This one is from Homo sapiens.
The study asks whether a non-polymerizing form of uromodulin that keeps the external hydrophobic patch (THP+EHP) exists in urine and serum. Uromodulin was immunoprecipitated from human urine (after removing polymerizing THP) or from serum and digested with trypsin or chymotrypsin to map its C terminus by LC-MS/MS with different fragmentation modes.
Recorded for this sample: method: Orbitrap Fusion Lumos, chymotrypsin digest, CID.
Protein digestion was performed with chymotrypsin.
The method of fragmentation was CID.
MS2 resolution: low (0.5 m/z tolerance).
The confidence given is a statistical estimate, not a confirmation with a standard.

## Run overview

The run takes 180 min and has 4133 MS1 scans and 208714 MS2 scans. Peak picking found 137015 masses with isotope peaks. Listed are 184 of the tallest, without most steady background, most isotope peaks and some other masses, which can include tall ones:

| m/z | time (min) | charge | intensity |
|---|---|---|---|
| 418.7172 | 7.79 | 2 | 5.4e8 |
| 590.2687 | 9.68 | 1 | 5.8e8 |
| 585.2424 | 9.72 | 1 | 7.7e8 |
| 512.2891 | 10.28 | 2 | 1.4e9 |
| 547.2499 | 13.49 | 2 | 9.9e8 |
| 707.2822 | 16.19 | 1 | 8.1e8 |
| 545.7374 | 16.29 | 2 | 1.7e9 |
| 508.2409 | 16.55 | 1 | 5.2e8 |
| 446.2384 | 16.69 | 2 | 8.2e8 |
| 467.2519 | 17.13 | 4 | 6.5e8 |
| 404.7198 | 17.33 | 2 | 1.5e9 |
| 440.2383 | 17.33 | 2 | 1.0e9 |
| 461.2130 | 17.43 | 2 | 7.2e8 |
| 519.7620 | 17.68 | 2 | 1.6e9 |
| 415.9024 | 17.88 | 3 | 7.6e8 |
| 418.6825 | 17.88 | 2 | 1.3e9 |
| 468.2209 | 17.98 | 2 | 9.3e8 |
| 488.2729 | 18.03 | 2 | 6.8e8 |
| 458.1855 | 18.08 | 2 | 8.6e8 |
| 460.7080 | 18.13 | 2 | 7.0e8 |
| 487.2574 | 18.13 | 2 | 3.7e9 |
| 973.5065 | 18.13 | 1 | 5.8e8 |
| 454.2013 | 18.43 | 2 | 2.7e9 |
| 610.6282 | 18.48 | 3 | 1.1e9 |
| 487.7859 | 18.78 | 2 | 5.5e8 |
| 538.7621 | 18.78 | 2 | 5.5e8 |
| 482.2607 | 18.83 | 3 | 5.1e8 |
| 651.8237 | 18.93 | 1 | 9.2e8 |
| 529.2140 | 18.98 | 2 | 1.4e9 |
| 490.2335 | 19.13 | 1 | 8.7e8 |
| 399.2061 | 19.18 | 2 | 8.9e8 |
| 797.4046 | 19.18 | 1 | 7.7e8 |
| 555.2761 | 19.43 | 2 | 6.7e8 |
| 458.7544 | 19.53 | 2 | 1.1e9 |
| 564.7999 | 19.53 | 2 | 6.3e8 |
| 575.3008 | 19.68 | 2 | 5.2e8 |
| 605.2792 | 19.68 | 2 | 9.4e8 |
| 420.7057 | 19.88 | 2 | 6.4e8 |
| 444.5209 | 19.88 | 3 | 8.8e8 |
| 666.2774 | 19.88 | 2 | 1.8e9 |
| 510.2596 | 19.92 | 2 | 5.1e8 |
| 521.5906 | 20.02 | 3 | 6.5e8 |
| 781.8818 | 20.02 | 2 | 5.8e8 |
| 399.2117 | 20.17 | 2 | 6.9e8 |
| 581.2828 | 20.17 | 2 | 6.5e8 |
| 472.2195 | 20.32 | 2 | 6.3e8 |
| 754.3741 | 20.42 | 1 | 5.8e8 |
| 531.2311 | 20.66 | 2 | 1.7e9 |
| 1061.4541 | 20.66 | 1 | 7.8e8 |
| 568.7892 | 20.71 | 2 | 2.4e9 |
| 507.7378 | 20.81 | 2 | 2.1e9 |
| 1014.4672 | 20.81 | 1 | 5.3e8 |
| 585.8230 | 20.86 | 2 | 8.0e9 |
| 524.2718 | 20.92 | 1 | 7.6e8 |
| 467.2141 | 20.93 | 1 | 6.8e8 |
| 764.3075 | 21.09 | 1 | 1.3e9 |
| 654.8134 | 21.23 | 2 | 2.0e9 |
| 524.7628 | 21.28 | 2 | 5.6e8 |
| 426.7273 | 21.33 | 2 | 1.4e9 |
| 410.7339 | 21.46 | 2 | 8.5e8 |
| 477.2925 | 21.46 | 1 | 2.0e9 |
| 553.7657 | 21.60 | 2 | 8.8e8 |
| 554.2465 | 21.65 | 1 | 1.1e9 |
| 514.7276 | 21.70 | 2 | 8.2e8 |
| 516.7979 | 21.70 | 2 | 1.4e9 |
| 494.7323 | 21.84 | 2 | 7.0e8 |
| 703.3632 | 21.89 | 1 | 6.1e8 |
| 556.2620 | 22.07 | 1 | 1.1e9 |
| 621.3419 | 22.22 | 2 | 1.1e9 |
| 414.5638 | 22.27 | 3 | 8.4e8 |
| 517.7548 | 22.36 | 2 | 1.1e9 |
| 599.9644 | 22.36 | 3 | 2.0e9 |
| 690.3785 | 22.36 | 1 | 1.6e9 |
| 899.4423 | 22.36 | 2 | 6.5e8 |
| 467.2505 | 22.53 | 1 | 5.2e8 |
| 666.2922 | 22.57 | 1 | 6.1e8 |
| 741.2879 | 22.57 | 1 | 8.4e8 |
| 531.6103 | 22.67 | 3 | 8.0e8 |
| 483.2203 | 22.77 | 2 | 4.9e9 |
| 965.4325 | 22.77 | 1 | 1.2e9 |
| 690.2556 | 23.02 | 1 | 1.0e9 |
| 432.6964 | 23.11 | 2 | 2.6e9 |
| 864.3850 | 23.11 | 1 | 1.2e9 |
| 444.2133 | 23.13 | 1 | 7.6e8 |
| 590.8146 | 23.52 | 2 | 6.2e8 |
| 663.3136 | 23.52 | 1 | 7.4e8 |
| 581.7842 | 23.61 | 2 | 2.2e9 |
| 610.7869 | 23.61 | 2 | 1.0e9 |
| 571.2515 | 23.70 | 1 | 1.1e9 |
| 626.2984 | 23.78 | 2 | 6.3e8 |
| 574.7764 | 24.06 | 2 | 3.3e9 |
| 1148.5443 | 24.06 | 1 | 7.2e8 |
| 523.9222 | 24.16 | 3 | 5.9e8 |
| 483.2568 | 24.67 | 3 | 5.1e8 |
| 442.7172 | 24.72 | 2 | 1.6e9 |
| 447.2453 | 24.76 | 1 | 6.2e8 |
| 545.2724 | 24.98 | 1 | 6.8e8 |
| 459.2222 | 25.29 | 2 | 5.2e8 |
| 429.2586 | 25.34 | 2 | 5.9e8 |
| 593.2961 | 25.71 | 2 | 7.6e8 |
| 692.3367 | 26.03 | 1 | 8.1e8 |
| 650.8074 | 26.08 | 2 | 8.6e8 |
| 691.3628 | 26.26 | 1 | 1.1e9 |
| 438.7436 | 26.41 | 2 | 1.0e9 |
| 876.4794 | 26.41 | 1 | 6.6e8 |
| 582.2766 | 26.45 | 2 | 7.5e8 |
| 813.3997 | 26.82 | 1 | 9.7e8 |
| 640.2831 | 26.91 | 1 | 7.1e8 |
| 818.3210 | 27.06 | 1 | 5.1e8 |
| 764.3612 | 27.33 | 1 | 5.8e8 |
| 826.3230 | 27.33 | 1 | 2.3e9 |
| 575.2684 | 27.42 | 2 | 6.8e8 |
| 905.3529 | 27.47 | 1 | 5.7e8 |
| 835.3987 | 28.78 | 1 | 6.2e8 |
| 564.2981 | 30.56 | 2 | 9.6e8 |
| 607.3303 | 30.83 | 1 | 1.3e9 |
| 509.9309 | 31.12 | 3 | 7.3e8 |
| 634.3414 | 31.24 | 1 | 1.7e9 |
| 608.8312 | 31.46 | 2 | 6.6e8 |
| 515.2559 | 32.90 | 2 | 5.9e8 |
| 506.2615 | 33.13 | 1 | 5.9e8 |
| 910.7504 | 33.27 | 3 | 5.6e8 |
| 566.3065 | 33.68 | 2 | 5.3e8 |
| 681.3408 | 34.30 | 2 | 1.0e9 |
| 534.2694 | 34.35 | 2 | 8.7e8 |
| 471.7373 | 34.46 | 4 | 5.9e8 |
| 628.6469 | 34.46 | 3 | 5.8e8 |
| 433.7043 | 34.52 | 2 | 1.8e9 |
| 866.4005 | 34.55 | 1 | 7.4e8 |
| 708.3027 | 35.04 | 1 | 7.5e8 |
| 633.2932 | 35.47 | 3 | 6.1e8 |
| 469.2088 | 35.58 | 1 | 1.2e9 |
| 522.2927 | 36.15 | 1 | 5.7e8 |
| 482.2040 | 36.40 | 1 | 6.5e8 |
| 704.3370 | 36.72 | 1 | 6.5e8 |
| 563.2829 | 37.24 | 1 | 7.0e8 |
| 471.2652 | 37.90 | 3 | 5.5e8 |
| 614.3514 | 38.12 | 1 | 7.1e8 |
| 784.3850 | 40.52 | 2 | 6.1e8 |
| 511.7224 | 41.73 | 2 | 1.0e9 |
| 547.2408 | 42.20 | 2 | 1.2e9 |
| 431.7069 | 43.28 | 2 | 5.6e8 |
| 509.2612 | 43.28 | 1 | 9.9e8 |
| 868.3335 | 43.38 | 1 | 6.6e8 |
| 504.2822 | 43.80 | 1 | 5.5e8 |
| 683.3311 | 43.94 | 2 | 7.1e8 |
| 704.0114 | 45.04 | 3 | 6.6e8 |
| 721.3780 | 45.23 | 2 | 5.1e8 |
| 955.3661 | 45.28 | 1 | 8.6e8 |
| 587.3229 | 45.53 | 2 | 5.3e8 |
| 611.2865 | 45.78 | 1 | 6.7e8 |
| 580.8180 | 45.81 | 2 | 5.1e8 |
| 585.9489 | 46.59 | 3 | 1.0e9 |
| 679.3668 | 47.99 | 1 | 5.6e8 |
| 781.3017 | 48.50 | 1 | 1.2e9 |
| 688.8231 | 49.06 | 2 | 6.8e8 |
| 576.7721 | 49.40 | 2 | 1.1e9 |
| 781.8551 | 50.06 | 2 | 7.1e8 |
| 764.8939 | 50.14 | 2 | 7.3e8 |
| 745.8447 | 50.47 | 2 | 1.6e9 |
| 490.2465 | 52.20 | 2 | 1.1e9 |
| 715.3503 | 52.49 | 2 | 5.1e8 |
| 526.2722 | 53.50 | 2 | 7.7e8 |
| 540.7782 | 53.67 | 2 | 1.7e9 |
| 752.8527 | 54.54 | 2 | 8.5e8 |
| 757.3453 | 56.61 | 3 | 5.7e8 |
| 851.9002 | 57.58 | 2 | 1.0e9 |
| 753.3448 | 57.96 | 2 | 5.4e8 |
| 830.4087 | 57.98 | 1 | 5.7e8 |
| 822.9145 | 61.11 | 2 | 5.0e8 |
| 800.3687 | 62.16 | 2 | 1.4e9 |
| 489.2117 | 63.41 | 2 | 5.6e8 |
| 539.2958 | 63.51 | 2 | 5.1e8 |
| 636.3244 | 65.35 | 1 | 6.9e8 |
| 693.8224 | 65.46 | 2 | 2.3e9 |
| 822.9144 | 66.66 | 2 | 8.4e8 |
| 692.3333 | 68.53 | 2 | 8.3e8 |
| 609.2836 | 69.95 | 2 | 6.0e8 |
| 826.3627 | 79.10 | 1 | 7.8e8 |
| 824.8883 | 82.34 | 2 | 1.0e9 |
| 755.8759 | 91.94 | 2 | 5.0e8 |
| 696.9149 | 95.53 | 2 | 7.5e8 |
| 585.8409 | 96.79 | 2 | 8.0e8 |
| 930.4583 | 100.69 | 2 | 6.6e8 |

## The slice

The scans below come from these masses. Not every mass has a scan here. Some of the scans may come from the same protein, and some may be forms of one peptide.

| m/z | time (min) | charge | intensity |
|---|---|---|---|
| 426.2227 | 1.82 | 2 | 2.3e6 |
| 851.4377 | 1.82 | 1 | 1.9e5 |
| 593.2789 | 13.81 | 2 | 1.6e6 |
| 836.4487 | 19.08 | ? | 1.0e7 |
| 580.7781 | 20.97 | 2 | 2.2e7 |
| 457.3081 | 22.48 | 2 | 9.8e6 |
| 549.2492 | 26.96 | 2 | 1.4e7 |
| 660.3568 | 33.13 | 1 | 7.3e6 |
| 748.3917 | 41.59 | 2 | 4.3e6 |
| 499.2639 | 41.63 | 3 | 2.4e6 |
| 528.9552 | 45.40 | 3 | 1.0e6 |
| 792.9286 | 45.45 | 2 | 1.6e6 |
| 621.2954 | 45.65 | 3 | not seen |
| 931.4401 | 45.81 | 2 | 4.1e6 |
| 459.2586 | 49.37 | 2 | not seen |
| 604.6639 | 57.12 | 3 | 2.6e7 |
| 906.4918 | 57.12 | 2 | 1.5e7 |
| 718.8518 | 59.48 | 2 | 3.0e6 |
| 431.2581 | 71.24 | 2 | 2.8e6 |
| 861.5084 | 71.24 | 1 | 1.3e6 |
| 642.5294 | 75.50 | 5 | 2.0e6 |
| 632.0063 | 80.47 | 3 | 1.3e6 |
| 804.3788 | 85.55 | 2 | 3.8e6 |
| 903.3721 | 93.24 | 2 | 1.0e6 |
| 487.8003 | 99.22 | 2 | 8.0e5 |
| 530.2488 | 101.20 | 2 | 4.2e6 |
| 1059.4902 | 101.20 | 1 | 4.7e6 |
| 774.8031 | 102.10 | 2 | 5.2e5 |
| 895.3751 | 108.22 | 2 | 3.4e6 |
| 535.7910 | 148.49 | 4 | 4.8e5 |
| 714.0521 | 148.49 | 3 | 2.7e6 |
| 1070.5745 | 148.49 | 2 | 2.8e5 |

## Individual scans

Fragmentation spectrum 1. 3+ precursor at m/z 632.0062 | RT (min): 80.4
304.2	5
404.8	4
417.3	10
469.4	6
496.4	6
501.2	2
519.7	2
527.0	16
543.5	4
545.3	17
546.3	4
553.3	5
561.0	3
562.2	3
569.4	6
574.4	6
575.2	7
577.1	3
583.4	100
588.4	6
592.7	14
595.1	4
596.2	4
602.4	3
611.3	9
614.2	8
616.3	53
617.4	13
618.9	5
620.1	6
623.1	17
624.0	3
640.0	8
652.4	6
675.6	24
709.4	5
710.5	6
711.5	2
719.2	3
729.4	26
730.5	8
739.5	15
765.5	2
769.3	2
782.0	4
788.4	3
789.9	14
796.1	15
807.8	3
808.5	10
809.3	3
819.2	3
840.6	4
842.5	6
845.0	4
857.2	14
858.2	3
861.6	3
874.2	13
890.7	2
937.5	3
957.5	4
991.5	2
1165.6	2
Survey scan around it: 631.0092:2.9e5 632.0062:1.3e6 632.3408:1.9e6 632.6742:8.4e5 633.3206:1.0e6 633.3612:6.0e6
First choice: AGESKHVVEDLIAQIRE
Confidence: 0.99
From: Neprilysin (MME, P08473)
Matched peaks:
b11^2+	583.4
y5	616.3
y6	729.4
b13^2+	675.6
y4	545.3
b10^2+	527.0
b14^2+	739.5
b15^2+	796.1
y5 isotope	617.4
b16^2+	874.2
y3	417.3
b8	808.5
b12^2+	640.0
b9^2+	469.4
y7	842.5
y2	304.2
b7	709.4
y8	957.5
b8^2+	404.8
y4 isotope	546.3
y14^2+	819.2
b9	937.5
b8 isotope	809.3
b11	1165.6

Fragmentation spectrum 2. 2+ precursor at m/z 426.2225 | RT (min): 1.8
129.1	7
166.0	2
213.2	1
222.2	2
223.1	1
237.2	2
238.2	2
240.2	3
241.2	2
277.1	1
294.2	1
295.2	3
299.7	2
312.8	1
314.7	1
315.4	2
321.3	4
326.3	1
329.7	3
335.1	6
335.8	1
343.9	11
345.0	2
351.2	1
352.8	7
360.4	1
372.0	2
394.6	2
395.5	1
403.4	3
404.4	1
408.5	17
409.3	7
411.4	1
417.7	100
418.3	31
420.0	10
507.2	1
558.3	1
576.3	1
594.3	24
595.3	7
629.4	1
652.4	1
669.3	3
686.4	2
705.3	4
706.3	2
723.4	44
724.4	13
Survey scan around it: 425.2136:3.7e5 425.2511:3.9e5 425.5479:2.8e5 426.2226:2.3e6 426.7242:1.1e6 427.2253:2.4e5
First choice: KESRNAF
Confidence: 0.98
From: Neprilysin (MME, P08473)
Matched peaks:
y6	723.4
y5	594.3
y6 isotope	724.4
b6^2+	343.9
y5 isotope	595.3
y6-H2O	705.3
b6-NH3	669.3
b2-H2O	240.2
y1	166.0

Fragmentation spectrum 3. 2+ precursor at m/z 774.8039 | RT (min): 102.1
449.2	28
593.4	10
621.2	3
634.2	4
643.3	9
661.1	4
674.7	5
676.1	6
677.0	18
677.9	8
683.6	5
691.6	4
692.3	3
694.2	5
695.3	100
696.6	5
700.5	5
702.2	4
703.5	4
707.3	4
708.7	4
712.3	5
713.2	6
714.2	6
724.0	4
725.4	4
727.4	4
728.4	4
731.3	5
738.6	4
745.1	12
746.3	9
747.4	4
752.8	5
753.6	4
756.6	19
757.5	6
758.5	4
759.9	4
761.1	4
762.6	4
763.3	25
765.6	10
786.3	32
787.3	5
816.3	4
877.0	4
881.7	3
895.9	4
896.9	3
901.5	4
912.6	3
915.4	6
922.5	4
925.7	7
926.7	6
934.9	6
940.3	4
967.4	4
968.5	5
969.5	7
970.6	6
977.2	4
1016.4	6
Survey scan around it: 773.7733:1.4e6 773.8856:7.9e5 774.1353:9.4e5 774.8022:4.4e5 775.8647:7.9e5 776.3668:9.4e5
First choice: NMDATTEPC[Carbamidomethyl]TDFF
Confidence: 0.85
From: Neprilysin (MME, P08473)
Matched peaks:
y6	786.3
b7	763.3
b7-H2O	745.1
precursor-H2O^2+	765.6
y8	1016.4
y7	915.4
y6 isotope	787.3
b6	634.2

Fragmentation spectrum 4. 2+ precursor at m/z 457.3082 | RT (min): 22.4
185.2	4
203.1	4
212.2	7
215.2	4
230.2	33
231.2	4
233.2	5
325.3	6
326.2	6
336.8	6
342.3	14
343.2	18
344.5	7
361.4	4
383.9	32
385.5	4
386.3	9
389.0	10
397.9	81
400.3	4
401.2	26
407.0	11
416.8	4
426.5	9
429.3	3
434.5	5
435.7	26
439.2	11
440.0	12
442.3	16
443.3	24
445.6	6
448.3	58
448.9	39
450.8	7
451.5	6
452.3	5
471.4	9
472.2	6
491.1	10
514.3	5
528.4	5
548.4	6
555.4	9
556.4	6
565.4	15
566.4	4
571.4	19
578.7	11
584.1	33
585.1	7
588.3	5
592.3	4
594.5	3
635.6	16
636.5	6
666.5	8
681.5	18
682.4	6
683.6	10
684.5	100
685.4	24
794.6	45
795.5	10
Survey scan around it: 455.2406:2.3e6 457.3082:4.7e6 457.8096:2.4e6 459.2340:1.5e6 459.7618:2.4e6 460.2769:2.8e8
First choice: TKLKPILT
Confidence: 0.99
From: Neprilysin (MME, P08473)
Matched peaks:
y6	684.5
b7^2+ or y7-H2O^2+	397.9
precursor-H2O^2+	448.3
b7	794.6
b2	230.2
y6 isotope	685.4
y4	443.3
y5	571.4
b6	681.5
b3	343.2
y7^2+	407.0
b4	471.4
y6-H2O	666.5
b2-H2O	212.2
b3-H2O	325.3
b6 isotope	682.4
y2	233.2
y2-H2O	215.2

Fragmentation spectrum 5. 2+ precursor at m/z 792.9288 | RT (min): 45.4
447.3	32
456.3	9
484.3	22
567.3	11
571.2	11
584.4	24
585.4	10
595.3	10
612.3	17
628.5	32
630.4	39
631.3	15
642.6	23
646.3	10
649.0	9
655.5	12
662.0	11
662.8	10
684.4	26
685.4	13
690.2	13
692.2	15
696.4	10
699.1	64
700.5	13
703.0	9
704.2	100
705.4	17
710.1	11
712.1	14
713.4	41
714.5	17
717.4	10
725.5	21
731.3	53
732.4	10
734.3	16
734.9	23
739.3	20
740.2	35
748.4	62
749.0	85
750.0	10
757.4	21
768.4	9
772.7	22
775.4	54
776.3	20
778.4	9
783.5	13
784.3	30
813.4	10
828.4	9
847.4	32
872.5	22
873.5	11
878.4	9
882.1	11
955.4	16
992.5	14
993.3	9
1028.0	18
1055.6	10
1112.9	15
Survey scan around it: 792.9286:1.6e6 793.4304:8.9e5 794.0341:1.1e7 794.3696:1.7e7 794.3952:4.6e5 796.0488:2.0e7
First choice: KDVLQEPKTEDIVA
Confidence: 0.99
From: Neprilysin (MME, P08473)
Matched peaks:
b12^2+	699.1
b13^2+	748.4
y7	775.4
b6	713.4
b5	584.4
y8	872.5
y7 isotope	776.3
b6 isotope	714.5
b5-NH3	567.3
y8 isotope	873.5
b6-NH3	696.4
b5 isotope	585.4
b4	456.3

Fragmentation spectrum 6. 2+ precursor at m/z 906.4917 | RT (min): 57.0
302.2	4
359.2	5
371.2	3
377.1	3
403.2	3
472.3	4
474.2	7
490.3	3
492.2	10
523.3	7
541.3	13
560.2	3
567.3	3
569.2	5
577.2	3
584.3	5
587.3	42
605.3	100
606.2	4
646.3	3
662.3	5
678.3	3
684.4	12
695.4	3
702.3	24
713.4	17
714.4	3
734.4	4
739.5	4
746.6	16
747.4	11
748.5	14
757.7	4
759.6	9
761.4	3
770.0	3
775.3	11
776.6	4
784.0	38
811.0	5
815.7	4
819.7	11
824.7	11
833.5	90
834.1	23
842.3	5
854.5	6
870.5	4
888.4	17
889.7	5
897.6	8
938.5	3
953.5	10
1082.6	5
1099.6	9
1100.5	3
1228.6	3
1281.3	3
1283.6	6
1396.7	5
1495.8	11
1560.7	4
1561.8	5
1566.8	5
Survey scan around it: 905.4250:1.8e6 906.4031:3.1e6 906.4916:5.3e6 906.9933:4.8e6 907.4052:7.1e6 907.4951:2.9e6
Against scan 5, this peptide measures about 227.13 Da heavier. Shared peaks include that scan's b5, b6 and b13^2+. Moved by the same mass: scan 5's y8 to 1099.6 (y10 here).
First choice: KDVLQEPKTEDIVAVQ
Confidence: 0.99
From: Neprilysin (MME, P08473)
Matched peaks:
b15^2+ or y15-H2O^2+	833.5
b14^2+	784.0
b6	713.4
b13^2+	748.5
y10-H2O^2+	541.3
b13	1495.8
b15-H2O^2+	824.7
y10	1099.6
precursor-H2O^2+	897.6
b11	1283.6
b5	584.3
b12	1396.7
y10-NH3	1082.6
b14	1566.8
b5-NH3	567.3
y11	1228.6
b6-H2O	695.4
y10 isotope	1100.5
b8	938.5
b6 isotope	714.4

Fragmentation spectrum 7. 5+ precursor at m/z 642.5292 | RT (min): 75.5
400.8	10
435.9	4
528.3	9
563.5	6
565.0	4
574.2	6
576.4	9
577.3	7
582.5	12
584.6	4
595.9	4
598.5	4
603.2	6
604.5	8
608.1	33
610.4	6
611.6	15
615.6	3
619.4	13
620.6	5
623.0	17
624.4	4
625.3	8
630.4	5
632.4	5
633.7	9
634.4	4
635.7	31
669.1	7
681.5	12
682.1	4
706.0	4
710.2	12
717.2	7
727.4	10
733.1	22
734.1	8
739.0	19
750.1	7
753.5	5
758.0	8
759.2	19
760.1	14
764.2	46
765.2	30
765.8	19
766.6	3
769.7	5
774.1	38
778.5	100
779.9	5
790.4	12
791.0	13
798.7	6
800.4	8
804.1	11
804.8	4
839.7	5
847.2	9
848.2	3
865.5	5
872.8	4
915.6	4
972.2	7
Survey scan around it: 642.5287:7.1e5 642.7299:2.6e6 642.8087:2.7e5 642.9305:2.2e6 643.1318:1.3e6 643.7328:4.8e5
First choice: VGTDDKNSVNHVIHIDQPRLGLPSRDYY
Confidence: 0.90
From: Neprilysin (MME, P08473)
Matched peaks:
y12^2+	733.1
b14^2+	759.2
b16^3+	582.5
y13^2+	790.4
y17^3+ or b13-H2O^2+	681.5
b22^3+	804.1
y18^3+	727.4
y6^2+	400.8
y14^2+	847.2
b12^2+	633.7
y16^2+	972.2
y15^2+	915.6

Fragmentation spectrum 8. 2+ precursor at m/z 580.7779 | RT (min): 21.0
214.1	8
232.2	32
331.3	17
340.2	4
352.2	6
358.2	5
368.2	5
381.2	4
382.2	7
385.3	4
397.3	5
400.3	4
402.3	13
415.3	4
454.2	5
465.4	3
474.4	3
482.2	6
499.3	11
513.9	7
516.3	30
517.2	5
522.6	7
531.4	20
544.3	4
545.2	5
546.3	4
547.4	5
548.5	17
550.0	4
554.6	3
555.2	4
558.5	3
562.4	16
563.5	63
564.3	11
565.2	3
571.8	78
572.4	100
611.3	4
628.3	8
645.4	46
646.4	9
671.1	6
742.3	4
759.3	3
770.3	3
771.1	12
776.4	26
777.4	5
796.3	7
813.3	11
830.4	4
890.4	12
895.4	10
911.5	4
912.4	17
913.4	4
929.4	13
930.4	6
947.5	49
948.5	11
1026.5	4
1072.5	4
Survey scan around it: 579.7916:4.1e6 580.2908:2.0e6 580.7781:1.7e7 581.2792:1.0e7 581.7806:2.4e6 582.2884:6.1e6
First choice: VNGNMENAVGR
Confidence: 0.99
From: Neprilysin (MME, P08473)
Matched peaks:
precursor-H2O^2+	571.8
y9	947.5
y6	645.4
y2	232.2
y5 or b5	516.3
y7	776.4
y10^2+	531.4
y3	331.3
b9-NH3	912.4
b9	929.4
y4	402.3
y8	890.4
b8-NH3	813.3
b5-NH3 or y5-NH3	499.3
y9 isotope	948.5
y6 isotope	646.4
b4-NH3	368.2
y7 isotope	777.4
b8	830.4
b9-H2O	911.5
b9-NH3 isotope	913.4
b7-NH3	742.3
b7	759.3
y9^2+	474.4

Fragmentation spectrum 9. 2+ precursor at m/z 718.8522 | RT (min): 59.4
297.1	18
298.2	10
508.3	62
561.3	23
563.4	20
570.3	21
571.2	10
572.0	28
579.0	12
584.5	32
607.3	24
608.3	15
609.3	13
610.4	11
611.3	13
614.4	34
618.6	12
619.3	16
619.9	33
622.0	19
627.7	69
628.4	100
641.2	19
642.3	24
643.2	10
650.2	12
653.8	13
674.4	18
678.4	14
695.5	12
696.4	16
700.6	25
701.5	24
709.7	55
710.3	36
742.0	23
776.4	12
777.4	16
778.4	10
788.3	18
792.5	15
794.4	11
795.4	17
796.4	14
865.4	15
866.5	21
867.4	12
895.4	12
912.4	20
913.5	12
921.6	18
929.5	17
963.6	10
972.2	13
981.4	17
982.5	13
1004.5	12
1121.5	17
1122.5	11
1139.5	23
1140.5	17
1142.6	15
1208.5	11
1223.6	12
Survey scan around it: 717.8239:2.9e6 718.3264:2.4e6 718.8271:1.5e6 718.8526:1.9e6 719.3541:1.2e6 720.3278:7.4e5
Relative to scan 8, this peptide measures about 276.15 Da heavier. Shared peaks include that scan's b9. Shifted by that mass: scan 8's y2 to 508.3 (y4 here), y3 to 607.3 (y5 here), y4 to 678.4 (y6 here), y6 to 921.6 (y8 here), y9 to 1223.6 (y11 here).
First choice: VNGNMENAVGRLY
Confidence: 0.99
From: Neprilysin (MME, P08473)
Matched peaks:
b12^2+	628.4
y4	508.3
precursor-H2O^2+	709.7
y5	607.3
b9-NH3	912.4
y8	921.6
b9	929.5
b11	1142.6
y7	792.5
y6	678.4
b9-NH3 isotope	913.5
y11	1223.6

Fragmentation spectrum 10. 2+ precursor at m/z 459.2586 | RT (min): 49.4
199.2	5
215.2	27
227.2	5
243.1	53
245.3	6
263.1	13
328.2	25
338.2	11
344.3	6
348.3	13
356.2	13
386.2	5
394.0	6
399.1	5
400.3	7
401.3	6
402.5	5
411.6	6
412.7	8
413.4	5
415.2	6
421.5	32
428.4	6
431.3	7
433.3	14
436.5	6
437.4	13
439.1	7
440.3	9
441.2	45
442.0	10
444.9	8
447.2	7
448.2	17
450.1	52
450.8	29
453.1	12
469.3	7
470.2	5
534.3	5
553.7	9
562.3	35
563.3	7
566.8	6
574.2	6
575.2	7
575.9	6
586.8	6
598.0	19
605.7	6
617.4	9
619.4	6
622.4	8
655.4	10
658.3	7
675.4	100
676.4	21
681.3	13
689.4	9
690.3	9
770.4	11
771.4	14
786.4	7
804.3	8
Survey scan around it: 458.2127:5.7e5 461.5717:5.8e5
First choice: LEINGKPF
Confidence: 0.99
From: Neprilysin (MME, P08473)
Matched peaks:
y6	675.4
b2	243.1
precursor-H2O^2+	450.1
y5	562.3
a2	215.2
a3	328.2
y6 isotope	676.4
y4	448.2
y2	263.1
b3	356.2
b3-H2O	338.2
b6	655.4
y7	804.3
y4-NH3	431.3
y6-NH3	658.3
y7-H2O	786.4
y5 isotope	563.3

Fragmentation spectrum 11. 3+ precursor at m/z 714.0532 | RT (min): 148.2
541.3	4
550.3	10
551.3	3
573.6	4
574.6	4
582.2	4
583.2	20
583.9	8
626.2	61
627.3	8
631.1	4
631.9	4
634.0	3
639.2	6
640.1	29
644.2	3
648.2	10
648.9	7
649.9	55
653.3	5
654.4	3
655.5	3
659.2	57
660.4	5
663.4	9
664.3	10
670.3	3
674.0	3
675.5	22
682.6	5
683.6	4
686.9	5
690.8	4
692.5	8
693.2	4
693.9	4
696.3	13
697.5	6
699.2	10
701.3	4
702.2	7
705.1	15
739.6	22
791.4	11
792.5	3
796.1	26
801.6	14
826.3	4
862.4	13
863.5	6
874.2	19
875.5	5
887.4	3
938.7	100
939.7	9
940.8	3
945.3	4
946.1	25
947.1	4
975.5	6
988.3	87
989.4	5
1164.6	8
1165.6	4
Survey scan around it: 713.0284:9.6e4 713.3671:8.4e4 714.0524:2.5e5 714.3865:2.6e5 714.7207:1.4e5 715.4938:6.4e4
Compared with scan 1, the neutral mass is about 246.14 Da heavier. Shared peaks include that scan's b12^2+, b13^2+, b14^2+, b15^2+ and b16^2+. Moved by the same mass: scan 1's y2 to 550.3 (y4 here), y3 to 663.4 (y5 here), y4 to 791.4 (y6 here), y5 to 862.4 (y7 here), y6 to 975.5 (y8 here).
First choice: AGESKHVVEDLIAQIREVF
Confidence: 0.90
From: Neprilysin (MME, P08473)
Matched peaks:
b17^2+	938.7
b18^2+	988.3
b17^3+	626.2
b18^3+	659.2
b12^2+	640.1
b15^2+	796.1
b14^2+	739.6
b13^2+	675.5
b11^2+ or b16^3+	583.2
b16^2+	874.2
y7	862.4
y6	791.4
y4	550.3
y5	663.4
b7-NH3	692.5
y7 isotope	863.5
y8	975.5
y4 isotope	551.3
y6 isotope	792.5

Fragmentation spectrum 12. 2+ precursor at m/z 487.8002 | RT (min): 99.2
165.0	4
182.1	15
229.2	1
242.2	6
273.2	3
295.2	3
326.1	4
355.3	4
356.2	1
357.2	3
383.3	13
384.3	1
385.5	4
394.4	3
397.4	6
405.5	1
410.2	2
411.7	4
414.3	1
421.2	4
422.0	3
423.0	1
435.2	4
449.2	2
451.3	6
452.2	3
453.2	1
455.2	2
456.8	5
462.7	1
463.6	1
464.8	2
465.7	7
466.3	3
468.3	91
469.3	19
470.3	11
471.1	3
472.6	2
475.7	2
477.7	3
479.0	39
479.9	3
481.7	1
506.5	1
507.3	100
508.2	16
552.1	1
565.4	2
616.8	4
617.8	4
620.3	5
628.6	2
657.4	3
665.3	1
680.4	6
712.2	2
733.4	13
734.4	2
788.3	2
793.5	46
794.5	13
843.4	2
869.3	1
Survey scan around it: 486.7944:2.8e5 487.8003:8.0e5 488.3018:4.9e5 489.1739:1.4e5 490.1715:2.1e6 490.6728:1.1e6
First choice: LKLLPDIY
Confidence: 0.99
From: Neprilysin (MME, P08473)
Matched peaks:
y4	507.3
b4	468.3
b7	793.5
precursor-H2O^2+	479.0
b4 isotope	469.3
y4 isotope	508.2
y1	182.1
b7 isotope	794.5
y6	733.4
b2	242.2
b6	680.4
b4-NH3	451.3
y5	620.3
b3	355.3
y1-NH3	165.0
y2	295.2
b5	565.4
y6 isotope	734.4
y3	410.2
b3 isotope	356.2

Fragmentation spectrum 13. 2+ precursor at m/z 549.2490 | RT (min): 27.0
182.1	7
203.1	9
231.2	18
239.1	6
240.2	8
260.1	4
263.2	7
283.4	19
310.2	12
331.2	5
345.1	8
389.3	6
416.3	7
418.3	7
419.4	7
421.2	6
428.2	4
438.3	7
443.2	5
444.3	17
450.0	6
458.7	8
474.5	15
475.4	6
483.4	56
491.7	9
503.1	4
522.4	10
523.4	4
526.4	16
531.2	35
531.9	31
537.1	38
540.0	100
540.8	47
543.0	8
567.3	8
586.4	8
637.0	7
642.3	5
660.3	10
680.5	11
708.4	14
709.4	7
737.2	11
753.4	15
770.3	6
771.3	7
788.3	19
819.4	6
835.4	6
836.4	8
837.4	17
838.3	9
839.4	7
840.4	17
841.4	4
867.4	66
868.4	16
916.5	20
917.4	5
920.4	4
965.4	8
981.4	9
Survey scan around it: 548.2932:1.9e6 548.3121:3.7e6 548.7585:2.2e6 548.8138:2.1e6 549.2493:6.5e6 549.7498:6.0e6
First choice: TENWEQKY
Confidence: 0.99
From: Neprilysin (MME, P08473)
Matched peaks:
precursor-H2O^2+	540.0
y6	867.4
b4	531.2
b7	916.5
b6	788.3
b2	231.2
y6 isotope	868.4
y5	753.4
y2	310.2
b5	660.3
a2	203.1
b3	345.1
b7^2+	458.7
y4	567.3
y1	182.1
b6-NH3	771.3
y3	438.3
b6-H2O	770.3
y3-NH3	421.2
b5-H2O	642.3
b7 isotope	917.4

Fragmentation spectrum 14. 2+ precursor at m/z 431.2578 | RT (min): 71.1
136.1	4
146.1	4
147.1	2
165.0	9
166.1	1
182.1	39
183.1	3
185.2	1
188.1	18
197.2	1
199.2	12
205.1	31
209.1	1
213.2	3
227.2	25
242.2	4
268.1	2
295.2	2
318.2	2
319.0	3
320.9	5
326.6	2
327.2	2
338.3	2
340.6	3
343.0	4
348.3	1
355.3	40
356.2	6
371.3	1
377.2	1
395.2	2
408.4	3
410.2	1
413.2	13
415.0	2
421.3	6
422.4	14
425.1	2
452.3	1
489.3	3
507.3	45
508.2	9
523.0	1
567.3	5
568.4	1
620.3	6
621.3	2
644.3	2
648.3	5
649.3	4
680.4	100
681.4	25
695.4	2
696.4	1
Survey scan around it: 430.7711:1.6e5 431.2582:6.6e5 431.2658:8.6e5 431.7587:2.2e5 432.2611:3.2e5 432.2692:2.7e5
Against scan 12, the neutral mass is about 113.08 Da lighter. Shared peaks include that scan's y1, y2, y4 and y5. Moved by the same mass: scan 12's b3 to 242.2 (b2 here), b4 to 355.3 (b3 here), b6 to 567.3 (b5 here), b7 to 680.4 (b6 here).
First choice: KLLPDIY
Confidence: 0.90
From: Neprilysin (MME, P08473)
Matched peaks:
b6	680.4
y4	507.3
b3	355.3
y1	182.1
b6 isotope	681.4
precursor-H2O^2+	422.4
y1-NH3	165.0
y4 isotope	508.2
y5	620.3
b3 isotope	356.2
b5	567.3
imm(Y)	136.1
b2	242.2
y4-H2O	489.3
y2	295.2
y5 isotope	621.3
b5 isotope	568.4

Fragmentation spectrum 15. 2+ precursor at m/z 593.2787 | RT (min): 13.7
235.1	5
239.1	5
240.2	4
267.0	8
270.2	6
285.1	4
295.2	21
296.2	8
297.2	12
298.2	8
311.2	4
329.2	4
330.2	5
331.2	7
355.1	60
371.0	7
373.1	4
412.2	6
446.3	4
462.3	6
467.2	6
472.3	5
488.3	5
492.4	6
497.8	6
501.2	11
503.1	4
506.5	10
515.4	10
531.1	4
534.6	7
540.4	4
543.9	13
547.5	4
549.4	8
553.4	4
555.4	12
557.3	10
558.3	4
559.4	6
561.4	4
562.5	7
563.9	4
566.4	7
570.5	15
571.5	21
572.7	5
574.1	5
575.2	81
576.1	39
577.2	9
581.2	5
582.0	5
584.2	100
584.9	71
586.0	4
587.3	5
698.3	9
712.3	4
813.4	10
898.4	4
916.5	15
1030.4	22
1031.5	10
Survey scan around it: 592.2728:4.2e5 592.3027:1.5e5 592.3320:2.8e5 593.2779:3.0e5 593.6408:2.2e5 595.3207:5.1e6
First choice: VGTDDKNSVNH
Confidence: 0.99
From: Neprilysin (MME, P08473)
Matched peaks:
precursor-H2O^2+	584.2
b4-H2O	355.1
b10	1030.4
b9	916.5
y5	570.5
y10^2+	543.9
y9-H2O^2+	506.5
y9^2+	515.4
b10 isotope	1031.5
y7	813.4
y6	698.3
y2	270.2
b5	488.3
b4	373.1
b9-H2O	898.4
b7-H2O	712.3

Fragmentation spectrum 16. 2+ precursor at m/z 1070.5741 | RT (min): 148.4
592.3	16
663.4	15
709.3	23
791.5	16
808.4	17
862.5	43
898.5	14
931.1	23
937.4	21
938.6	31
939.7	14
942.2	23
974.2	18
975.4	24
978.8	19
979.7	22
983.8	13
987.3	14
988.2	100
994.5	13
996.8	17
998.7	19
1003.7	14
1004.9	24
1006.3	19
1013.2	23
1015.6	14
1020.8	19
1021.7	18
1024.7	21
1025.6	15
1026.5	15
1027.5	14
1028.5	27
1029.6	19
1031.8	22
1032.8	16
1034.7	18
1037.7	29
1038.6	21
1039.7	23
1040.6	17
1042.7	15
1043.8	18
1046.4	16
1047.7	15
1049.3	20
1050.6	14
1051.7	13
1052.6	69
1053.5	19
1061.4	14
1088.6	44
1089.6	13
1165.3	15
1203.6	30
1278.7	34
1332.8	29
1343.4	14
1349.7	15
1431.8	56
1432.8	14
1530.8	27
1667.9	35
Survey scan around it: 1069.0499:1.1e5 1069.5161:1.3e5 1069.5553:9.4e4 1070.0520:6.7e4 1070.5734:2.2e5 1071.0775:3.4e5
Same neutral mass as scan 11, in a different charge state and at about the same time. The peaks in common include that scan's b17^2+, b18^2+, y5 and y7.
First choice: AGESKHVVEDLIAQIREVF
Confidence: 0.99
From: Neprilysin (MME, P08473)
Matched peaks:
b18^2+	988.2
b10	1052.6
y12	1431.8
y9	1088.6
y7	862.5
y14	1667.9
b12	1278.7
b17^2+	938.6
y10	1203.6
y11	1332.8
y13	1530.8
b7	709.3
y16^2+	942.2
b9	937.4
b10 isotope	1053.5
b8	808.4
y6 or b8-NH3	791.5
b6-H2O	592.3
y5	663.4
b13	1349.7
y15^2+	898.5
precursor-H2O^2+	1061.4
y12 isotope	1432.8
y9 isotope	1089.6

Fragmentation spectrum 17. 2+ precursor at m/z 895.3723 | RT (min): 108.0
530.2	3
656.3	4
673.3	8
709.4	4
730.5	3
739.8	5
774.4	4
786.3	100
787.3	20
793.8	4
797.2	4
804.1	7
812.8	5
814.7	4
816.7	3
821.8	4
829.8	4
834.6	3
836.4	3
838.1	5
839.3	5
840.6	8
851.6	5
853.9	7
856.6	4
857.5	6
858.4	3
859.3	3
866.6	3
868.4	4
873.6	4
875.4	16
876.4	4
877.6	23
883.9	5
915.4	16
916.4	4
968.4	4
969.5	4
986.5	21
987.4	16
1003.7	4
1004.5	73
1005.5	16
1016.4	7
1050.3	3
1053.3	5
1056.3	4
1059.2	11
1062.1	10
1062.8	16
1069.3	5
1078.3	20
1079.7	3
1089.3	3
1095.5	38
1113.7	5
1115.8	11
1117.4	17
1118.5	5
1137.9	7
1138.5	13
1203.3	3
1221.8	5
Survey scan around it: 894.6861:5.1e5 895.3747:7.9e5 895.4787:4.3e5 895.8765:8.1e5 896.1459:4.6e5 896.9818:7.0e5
Against scan 3, the neutral mass is about 241.14 Da heavier. Recurring here: scan 3's y6, y7 and y8. Moved by the same mass: scan 3's b6 to 875.4 (b8 here), b7 to 1004.5 (b9 here).
First choice: IQNMDATTEPC[Carbamidomethyl]TDFF
Confidence: 0.90
From: Neprilysin (MME, P08473)
Matched peaks:
y6	786.3
b9	1004.5
b9-H2O	986.5
y6 isotope	787.3
y9	1117.4
b8	875.4
b9 isotope	1005.5
y7	915.4
b6	673.3
y8	1016.4
b8-H2O	857.5
y9 isotope	1118.5
b7	774.4
y7 isotope	916.4
b6-NH3	656.3
b8 isotope	876.4

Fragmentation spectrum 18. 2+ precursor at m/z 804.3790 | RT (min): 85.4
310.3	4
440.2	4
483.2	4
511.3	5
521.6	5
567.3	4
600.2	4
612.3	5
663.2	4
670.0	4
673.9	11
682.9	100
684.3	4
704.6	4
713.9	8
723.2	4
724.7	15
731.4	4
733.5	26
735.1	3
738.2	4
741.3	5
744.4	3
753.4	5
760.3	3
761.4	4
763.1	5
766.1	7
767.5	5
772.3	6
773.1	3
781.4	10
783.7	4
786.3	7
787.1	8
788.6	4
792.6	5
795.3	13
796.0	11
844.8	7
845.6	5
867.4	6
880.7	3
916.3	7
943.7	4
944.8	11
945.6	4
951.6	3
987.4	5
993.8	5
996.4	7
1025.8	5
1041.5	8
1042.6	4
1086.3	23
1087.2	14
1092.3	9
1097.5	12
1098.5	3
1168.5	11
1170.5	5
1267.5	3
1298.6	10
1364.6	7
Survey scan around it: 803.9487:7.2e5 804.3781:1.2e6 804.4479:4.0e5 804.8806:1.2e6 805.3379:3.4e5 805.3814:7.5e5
Relative to scan 13, this peptide measures about 510.26 Da heavier. The peaks in common include that scan's y2, y4, y5 and y6. Moved by the same mass: that scan's b2 to 741.3 (b7 here), b4 to 1041.5 (b9 here), b5 to 1170.5 (b10 here), b6 to 1298.6 (b11 here).
First choice: GWPVATENWEQKY
Confidence: 0.99
From: Neprilysin (MME, P08473)
Matched peaks:
y11^2+	682.9
precursor-H2O^2+	795.3
y8	1097.5
y11-H2O^2+	673.9
y9	1168.5
b11	1298.6
b9	1041.5
y11	1364.6
y7	996.4
y6	867.4
b5	511.3
y5	753.4
b7	741.3
b10	1170.5
b6	612.3
b9 isotope	1042.6
b4	440.2
y2	310.3
a5	483.2
y4	567.3
y10	1267.5
y8 isotope	1098.5

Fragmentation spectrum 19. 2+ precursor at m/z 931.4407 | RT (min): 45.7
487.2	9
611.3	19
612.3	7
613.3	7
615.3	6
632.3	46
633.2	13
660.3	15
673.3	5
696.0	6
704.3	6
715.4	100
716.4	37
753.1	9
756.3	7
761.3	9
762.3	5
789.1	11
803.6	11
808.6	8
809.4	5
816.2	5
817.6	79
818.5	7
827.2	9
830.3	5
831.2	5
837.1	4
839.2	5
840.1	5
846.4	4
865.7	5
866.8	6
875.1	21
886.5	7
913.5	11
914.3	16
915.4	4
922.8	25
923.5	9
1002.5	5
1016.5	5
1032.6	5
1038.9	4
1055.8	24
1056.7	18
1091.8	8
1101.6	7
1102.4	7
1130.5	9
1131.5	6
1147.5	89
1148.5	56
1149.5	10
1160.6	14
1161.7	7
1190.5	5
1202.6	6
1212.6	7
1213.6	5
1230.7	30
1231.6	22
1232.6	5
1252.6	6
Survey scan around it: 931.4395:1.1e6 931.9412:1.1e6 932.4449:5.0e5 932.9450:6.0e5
First choice: RSC[Carbamidomethyl]IN[Deamidated]ESAIDSRGGEPL
Confidence: 0.98
From: Neprilysin (MME, P08473)
Matched peaks:
y7	715.4
b10	1147.5
b15^2+	817.6
b10 isotope	1148.5
b5	632.3
y7 isotope	716.4
y12	1230.7
y12 isotope	1231.6
y6-NH3	611.3
b5 isotope	633.2
b6	761.3
b10-NH3	1130.5
b14^2+	753.1
y11	1101.6
y12-H2O	1212.6
y6-NH3 isotope	612.3
b5-NH3	615.3
b10-NH3 isotope	1131.5
b6 isotope	762.3
y13^2+	673.3
b9	1032.6

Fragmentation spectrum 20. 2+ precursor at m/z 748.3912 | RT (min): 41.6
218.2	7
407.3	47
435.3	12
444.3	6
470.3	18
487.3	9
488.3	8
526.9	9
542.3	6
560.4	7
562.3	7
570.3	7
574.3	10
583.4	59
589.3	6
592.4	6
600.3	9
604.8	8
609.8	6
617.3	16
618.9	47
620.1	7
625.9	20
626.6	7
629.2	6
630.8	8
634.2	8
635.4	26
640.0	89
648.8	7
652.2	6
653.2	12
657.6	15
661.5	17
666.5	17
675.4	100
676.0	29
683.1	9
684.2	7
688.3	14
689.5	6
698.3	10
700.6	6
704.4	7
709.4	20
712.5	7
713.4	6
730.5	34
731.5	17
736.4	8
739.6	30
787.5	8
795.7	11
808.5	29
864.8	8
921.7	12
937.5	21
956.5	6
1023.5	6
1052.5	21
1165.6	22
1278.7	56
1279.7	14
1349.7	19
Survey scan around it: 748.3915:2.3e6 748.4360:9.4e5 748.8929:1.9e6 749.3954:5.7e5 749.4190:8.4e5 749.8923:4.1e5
Relative to scan 1, this peptide measures about 398.23 Da lighter. Recurring here: that scan's b7, b8, b9, b10^2+, b11, b11^2+ and b12^2+. Shifted by that mass: scan 1's y5 to 218.2 (y2 here), y7 to 444.3 (y4 here).
First choice: AGESKHVVEDLIAQ
Confidence: 0.99
From: Neprilysin (MME, P08473)
Matched peaks:
b13^2+ or y12-H2O^2+	675.4
b12^2+	640.0
b11^2+	583.4
b12	1278.7
precursor-H2O^2+	739.6
b8	808.5
b11	1165.6
b9	937.5
b10	1052.5
b7	709.4
b13	1349.7
b12 isotope	1279.7
y6	688.3
b10^2+	526.9
y7	787.5
y2	218.2
y9	1023.5
y5-NH3	542.3
b6-H2O	592.4
y6 isotope	689.5
y4	444.3

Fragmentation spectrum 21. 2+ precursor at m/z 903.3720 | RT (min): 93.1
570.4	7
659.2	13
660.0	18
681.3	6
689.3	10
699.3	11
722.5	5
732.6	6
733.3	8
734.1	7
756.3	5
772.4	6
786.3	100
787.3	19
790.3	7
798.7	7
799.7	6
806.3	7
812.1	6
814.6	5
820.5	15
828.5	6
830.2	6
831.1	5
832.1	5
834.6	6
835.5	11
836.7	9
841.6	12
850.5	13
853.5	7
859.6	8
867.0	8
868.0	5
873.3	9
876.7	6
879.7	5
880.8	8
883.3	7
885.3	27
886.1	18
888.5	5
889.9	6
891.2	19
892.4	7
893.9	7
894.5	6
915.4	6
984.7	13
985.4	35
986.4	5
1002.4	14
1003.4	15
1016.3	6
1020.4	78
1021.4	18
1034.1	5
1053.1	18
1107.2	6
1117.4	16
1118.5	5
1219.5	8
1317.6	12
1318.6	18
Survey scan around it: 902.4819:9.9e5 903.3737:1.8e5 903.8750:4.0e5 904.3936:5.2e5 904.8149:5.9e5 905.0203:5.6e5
Compared with scan 17, this peptide measures about 16.00 Da heavier. Shared peaks include that scan's y6, y7 and y8. Shifted by that mass: scan 17's b7 to 790.3, b8 to 891.2, b9 to 1020.4.
First choice: IQNM[Oxidation]DATTEPC[Carbamidomethyl]TDFF
Confidence: 0.90
From: Neprilysin (MME, P08473)
Matched peaks:
y6	786.3
b9	1020.4
y6 isotope	787.3
b8	891.2
b9 isotope	1021.4
y9 or b10	1117.4
b9-NH3	1003.4
b9-H2O	1002.4
b6 or y5	689.3
b8-H2O	873.3
b7	790.3
b8 isotope	892.4
y8	1016.3
y7	915.4

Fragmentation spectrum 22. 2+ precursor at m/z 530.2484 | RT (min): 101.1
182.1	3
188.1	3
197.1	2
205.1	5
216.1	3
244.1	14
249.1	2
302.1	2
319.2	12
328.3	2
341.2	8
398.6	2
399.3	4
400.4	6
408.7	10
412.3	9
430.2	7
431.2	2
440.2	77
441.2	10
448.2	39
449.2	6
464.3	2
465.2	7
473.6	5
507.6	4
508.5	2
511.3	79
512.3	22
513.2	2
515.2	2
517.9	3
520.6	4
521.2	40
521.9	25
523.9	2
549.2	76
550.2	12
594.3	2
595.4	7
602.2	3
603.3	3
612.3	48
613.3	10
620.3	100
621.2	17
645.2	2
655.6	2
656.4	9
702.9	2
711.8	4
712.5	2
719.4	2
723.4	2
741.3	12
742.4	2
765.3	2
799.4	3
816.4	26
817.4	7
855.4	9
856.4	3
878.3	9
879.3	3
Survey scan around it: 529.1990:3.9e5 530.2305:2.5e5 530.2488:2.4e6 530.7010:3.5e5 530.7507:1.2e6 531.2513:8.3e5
Compared with scan 18, the neutral mass is about 548.26 Da lighter. The peaks in common include scan 18's b4, b5, b6 and b7. Shifted by that mass: scan 18's y5 to 205.1 (y1 here), y6 to 319.2 (y2 here), y7 to 448.2 (y3 here), y8 to 549.2 (y4 here), y9 to 620.3 (y5 here).
First choice: GWPVATENW
Confidence: 0.99
From: Neprilysin (MME, P08473)
Matched peaks:
y5	620.3
b5	511.3
b4	440.2
y4	549.2
b6	612.3
precursor-H2O^2+	521.2
y3	448.2
y7	816.4
b5 isotope	512.3
y5 isotope	621.2
b2	244.1
b7	741.3
y4 isotope	550.2
y2	319.2
b6 isotope	613.3
b4 isotope	441.2
b8	855.4
a4	412.3
b3	341.2
y7 isotope	817.4
y3-H2O	430.2
y3 isotope	449.2
y1	205.1
b8 isotope	856.4
y7-NH3	799.4
a2	216.1
y5-NH3	603.3
y5-H2O	602.2
y1-NH3	188.1
b7 isotope	742.4
b7-H2O	723.4
b6-H2O	594.3

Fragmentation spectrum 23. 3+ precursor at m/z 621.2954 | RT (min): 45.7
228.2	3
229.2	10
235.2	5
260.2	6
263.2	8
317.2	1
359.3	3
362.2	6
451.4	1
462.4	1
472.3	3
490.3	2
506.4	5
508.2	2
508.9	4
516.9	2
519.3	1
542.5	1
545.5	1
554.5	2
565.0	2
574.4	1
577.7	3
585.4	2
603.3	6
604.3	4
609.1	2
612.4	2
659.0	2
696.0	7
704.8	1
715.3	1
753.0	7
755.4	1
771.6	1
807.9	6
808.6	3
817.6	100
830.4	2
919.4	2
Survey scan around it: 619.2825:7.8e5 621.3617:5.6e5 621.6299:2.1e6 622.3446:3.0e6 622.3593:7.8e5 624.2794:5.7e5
First choice: RSC[Carbamidomethyl]IN[Deamidated]ESAIDSRGGEPL
Confidence: 0.85
From: Neprilysin (MME, P08473)
Matched peaks:
b15^2+	817.6
y2	229.2
b14^2+	753.0
b12^2+	696.0

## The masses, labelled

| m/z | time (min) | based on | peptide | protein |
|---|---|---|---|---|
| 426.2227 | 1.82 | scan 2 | KESRNAF | MME |
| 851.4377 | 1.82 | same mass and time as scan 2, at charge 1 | KESRNAF | MME |
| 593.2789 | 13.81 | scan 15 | VGTDDKNSVNH | MME |
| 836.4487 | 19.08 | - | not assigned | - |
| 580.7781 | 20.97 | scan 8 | VNGNMENAVGR | MME |
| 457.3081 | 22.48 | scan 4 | TKLKPILT | MME |
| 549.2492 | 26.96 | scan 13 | TENWEQKY | MME |
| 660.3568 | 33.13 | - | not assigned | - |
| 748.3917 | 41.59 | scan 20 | AGESKHVVEDLIAQ | MME |
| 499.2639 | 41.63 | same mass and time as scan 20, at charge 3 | AGESKHVVEDLIAQ | MME |
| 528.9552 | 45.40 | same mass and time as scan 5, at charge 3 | KDVLQEPKTEDIVA | MME |
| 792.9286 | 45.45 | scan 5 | KDVLQEPKTEDIVA | MME |
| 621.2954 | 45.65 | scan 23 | RSC[Carbamidomethyl]IN[Deamidated]ESAIDSRGGEPL | MME |
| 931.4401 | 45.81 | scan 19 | RSC[Carbamidomethyl]IN[Deamidated]ESAIDSRGGEPL | MME |
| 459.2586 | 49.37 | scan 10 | LEINGKPF | MME |
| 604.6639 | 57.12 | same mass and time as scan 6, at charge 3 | KDVLQEPKTEDIVAVQ | MME |
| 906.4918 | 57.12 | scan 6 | KDVLQEPKTEDIVAVQ | MME |
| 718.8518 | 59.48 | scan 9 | VNGNMENAVGRLY | MME |
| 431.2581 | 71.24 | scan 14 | KLLPDIY | MME |
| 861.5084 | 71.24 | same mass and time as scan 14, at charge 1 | KLLPDIY | MME |
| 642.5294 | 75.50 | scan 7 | VGTDDKNSVNHVIHIDQPRLGLPSRDYY | MME |
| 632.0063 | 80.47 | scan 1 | AGESKHVVEDLIAQIRE | MME |
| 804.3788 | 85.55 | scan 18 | GWPVATENWEQKY | MME |
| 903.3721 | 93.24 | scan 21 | IQNM[Oxidation]DATTEPC[Carbamidomethyl]TDFF | MME |
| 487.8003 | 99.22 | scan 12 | LKLLPDIY | MME |
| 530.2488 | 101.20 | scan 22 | GWPVATENW | MME |
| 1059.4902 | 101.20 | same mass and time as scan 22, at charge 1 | GWPVATENW | MME |
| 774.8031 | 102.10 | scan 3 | NMDATTEPC[Carbamidomethyl]TDFF | MME |
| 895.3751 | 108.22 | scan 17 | IQNMDATTEPC[Carbamidomethyl]TDFF | MME |
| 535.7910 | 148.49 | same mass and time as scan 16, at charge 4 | AGESKHVVEDLIAQIREVF | MME |
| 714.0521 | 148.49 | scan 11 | AGESKHVVEDLIAQIREVF | MME |
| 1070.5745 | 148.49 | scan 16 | AGESKHVVEDLIAQIREVF | MME |

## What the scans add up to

- Scans 1, 2, 3, 4, 5, 6, 7, 8, 9, 10, 11, 12, 13, 14, 15, 16, 17, 18, 19, 20, 21, 22 and 23: 20 peptides of Neprilysin (MME, P08473). These scans cover residues 70-84, 119-134, 141-178, 205-232, 314-321, 353-360, 388-394, 415-427 and 433-451 of its 750 residues.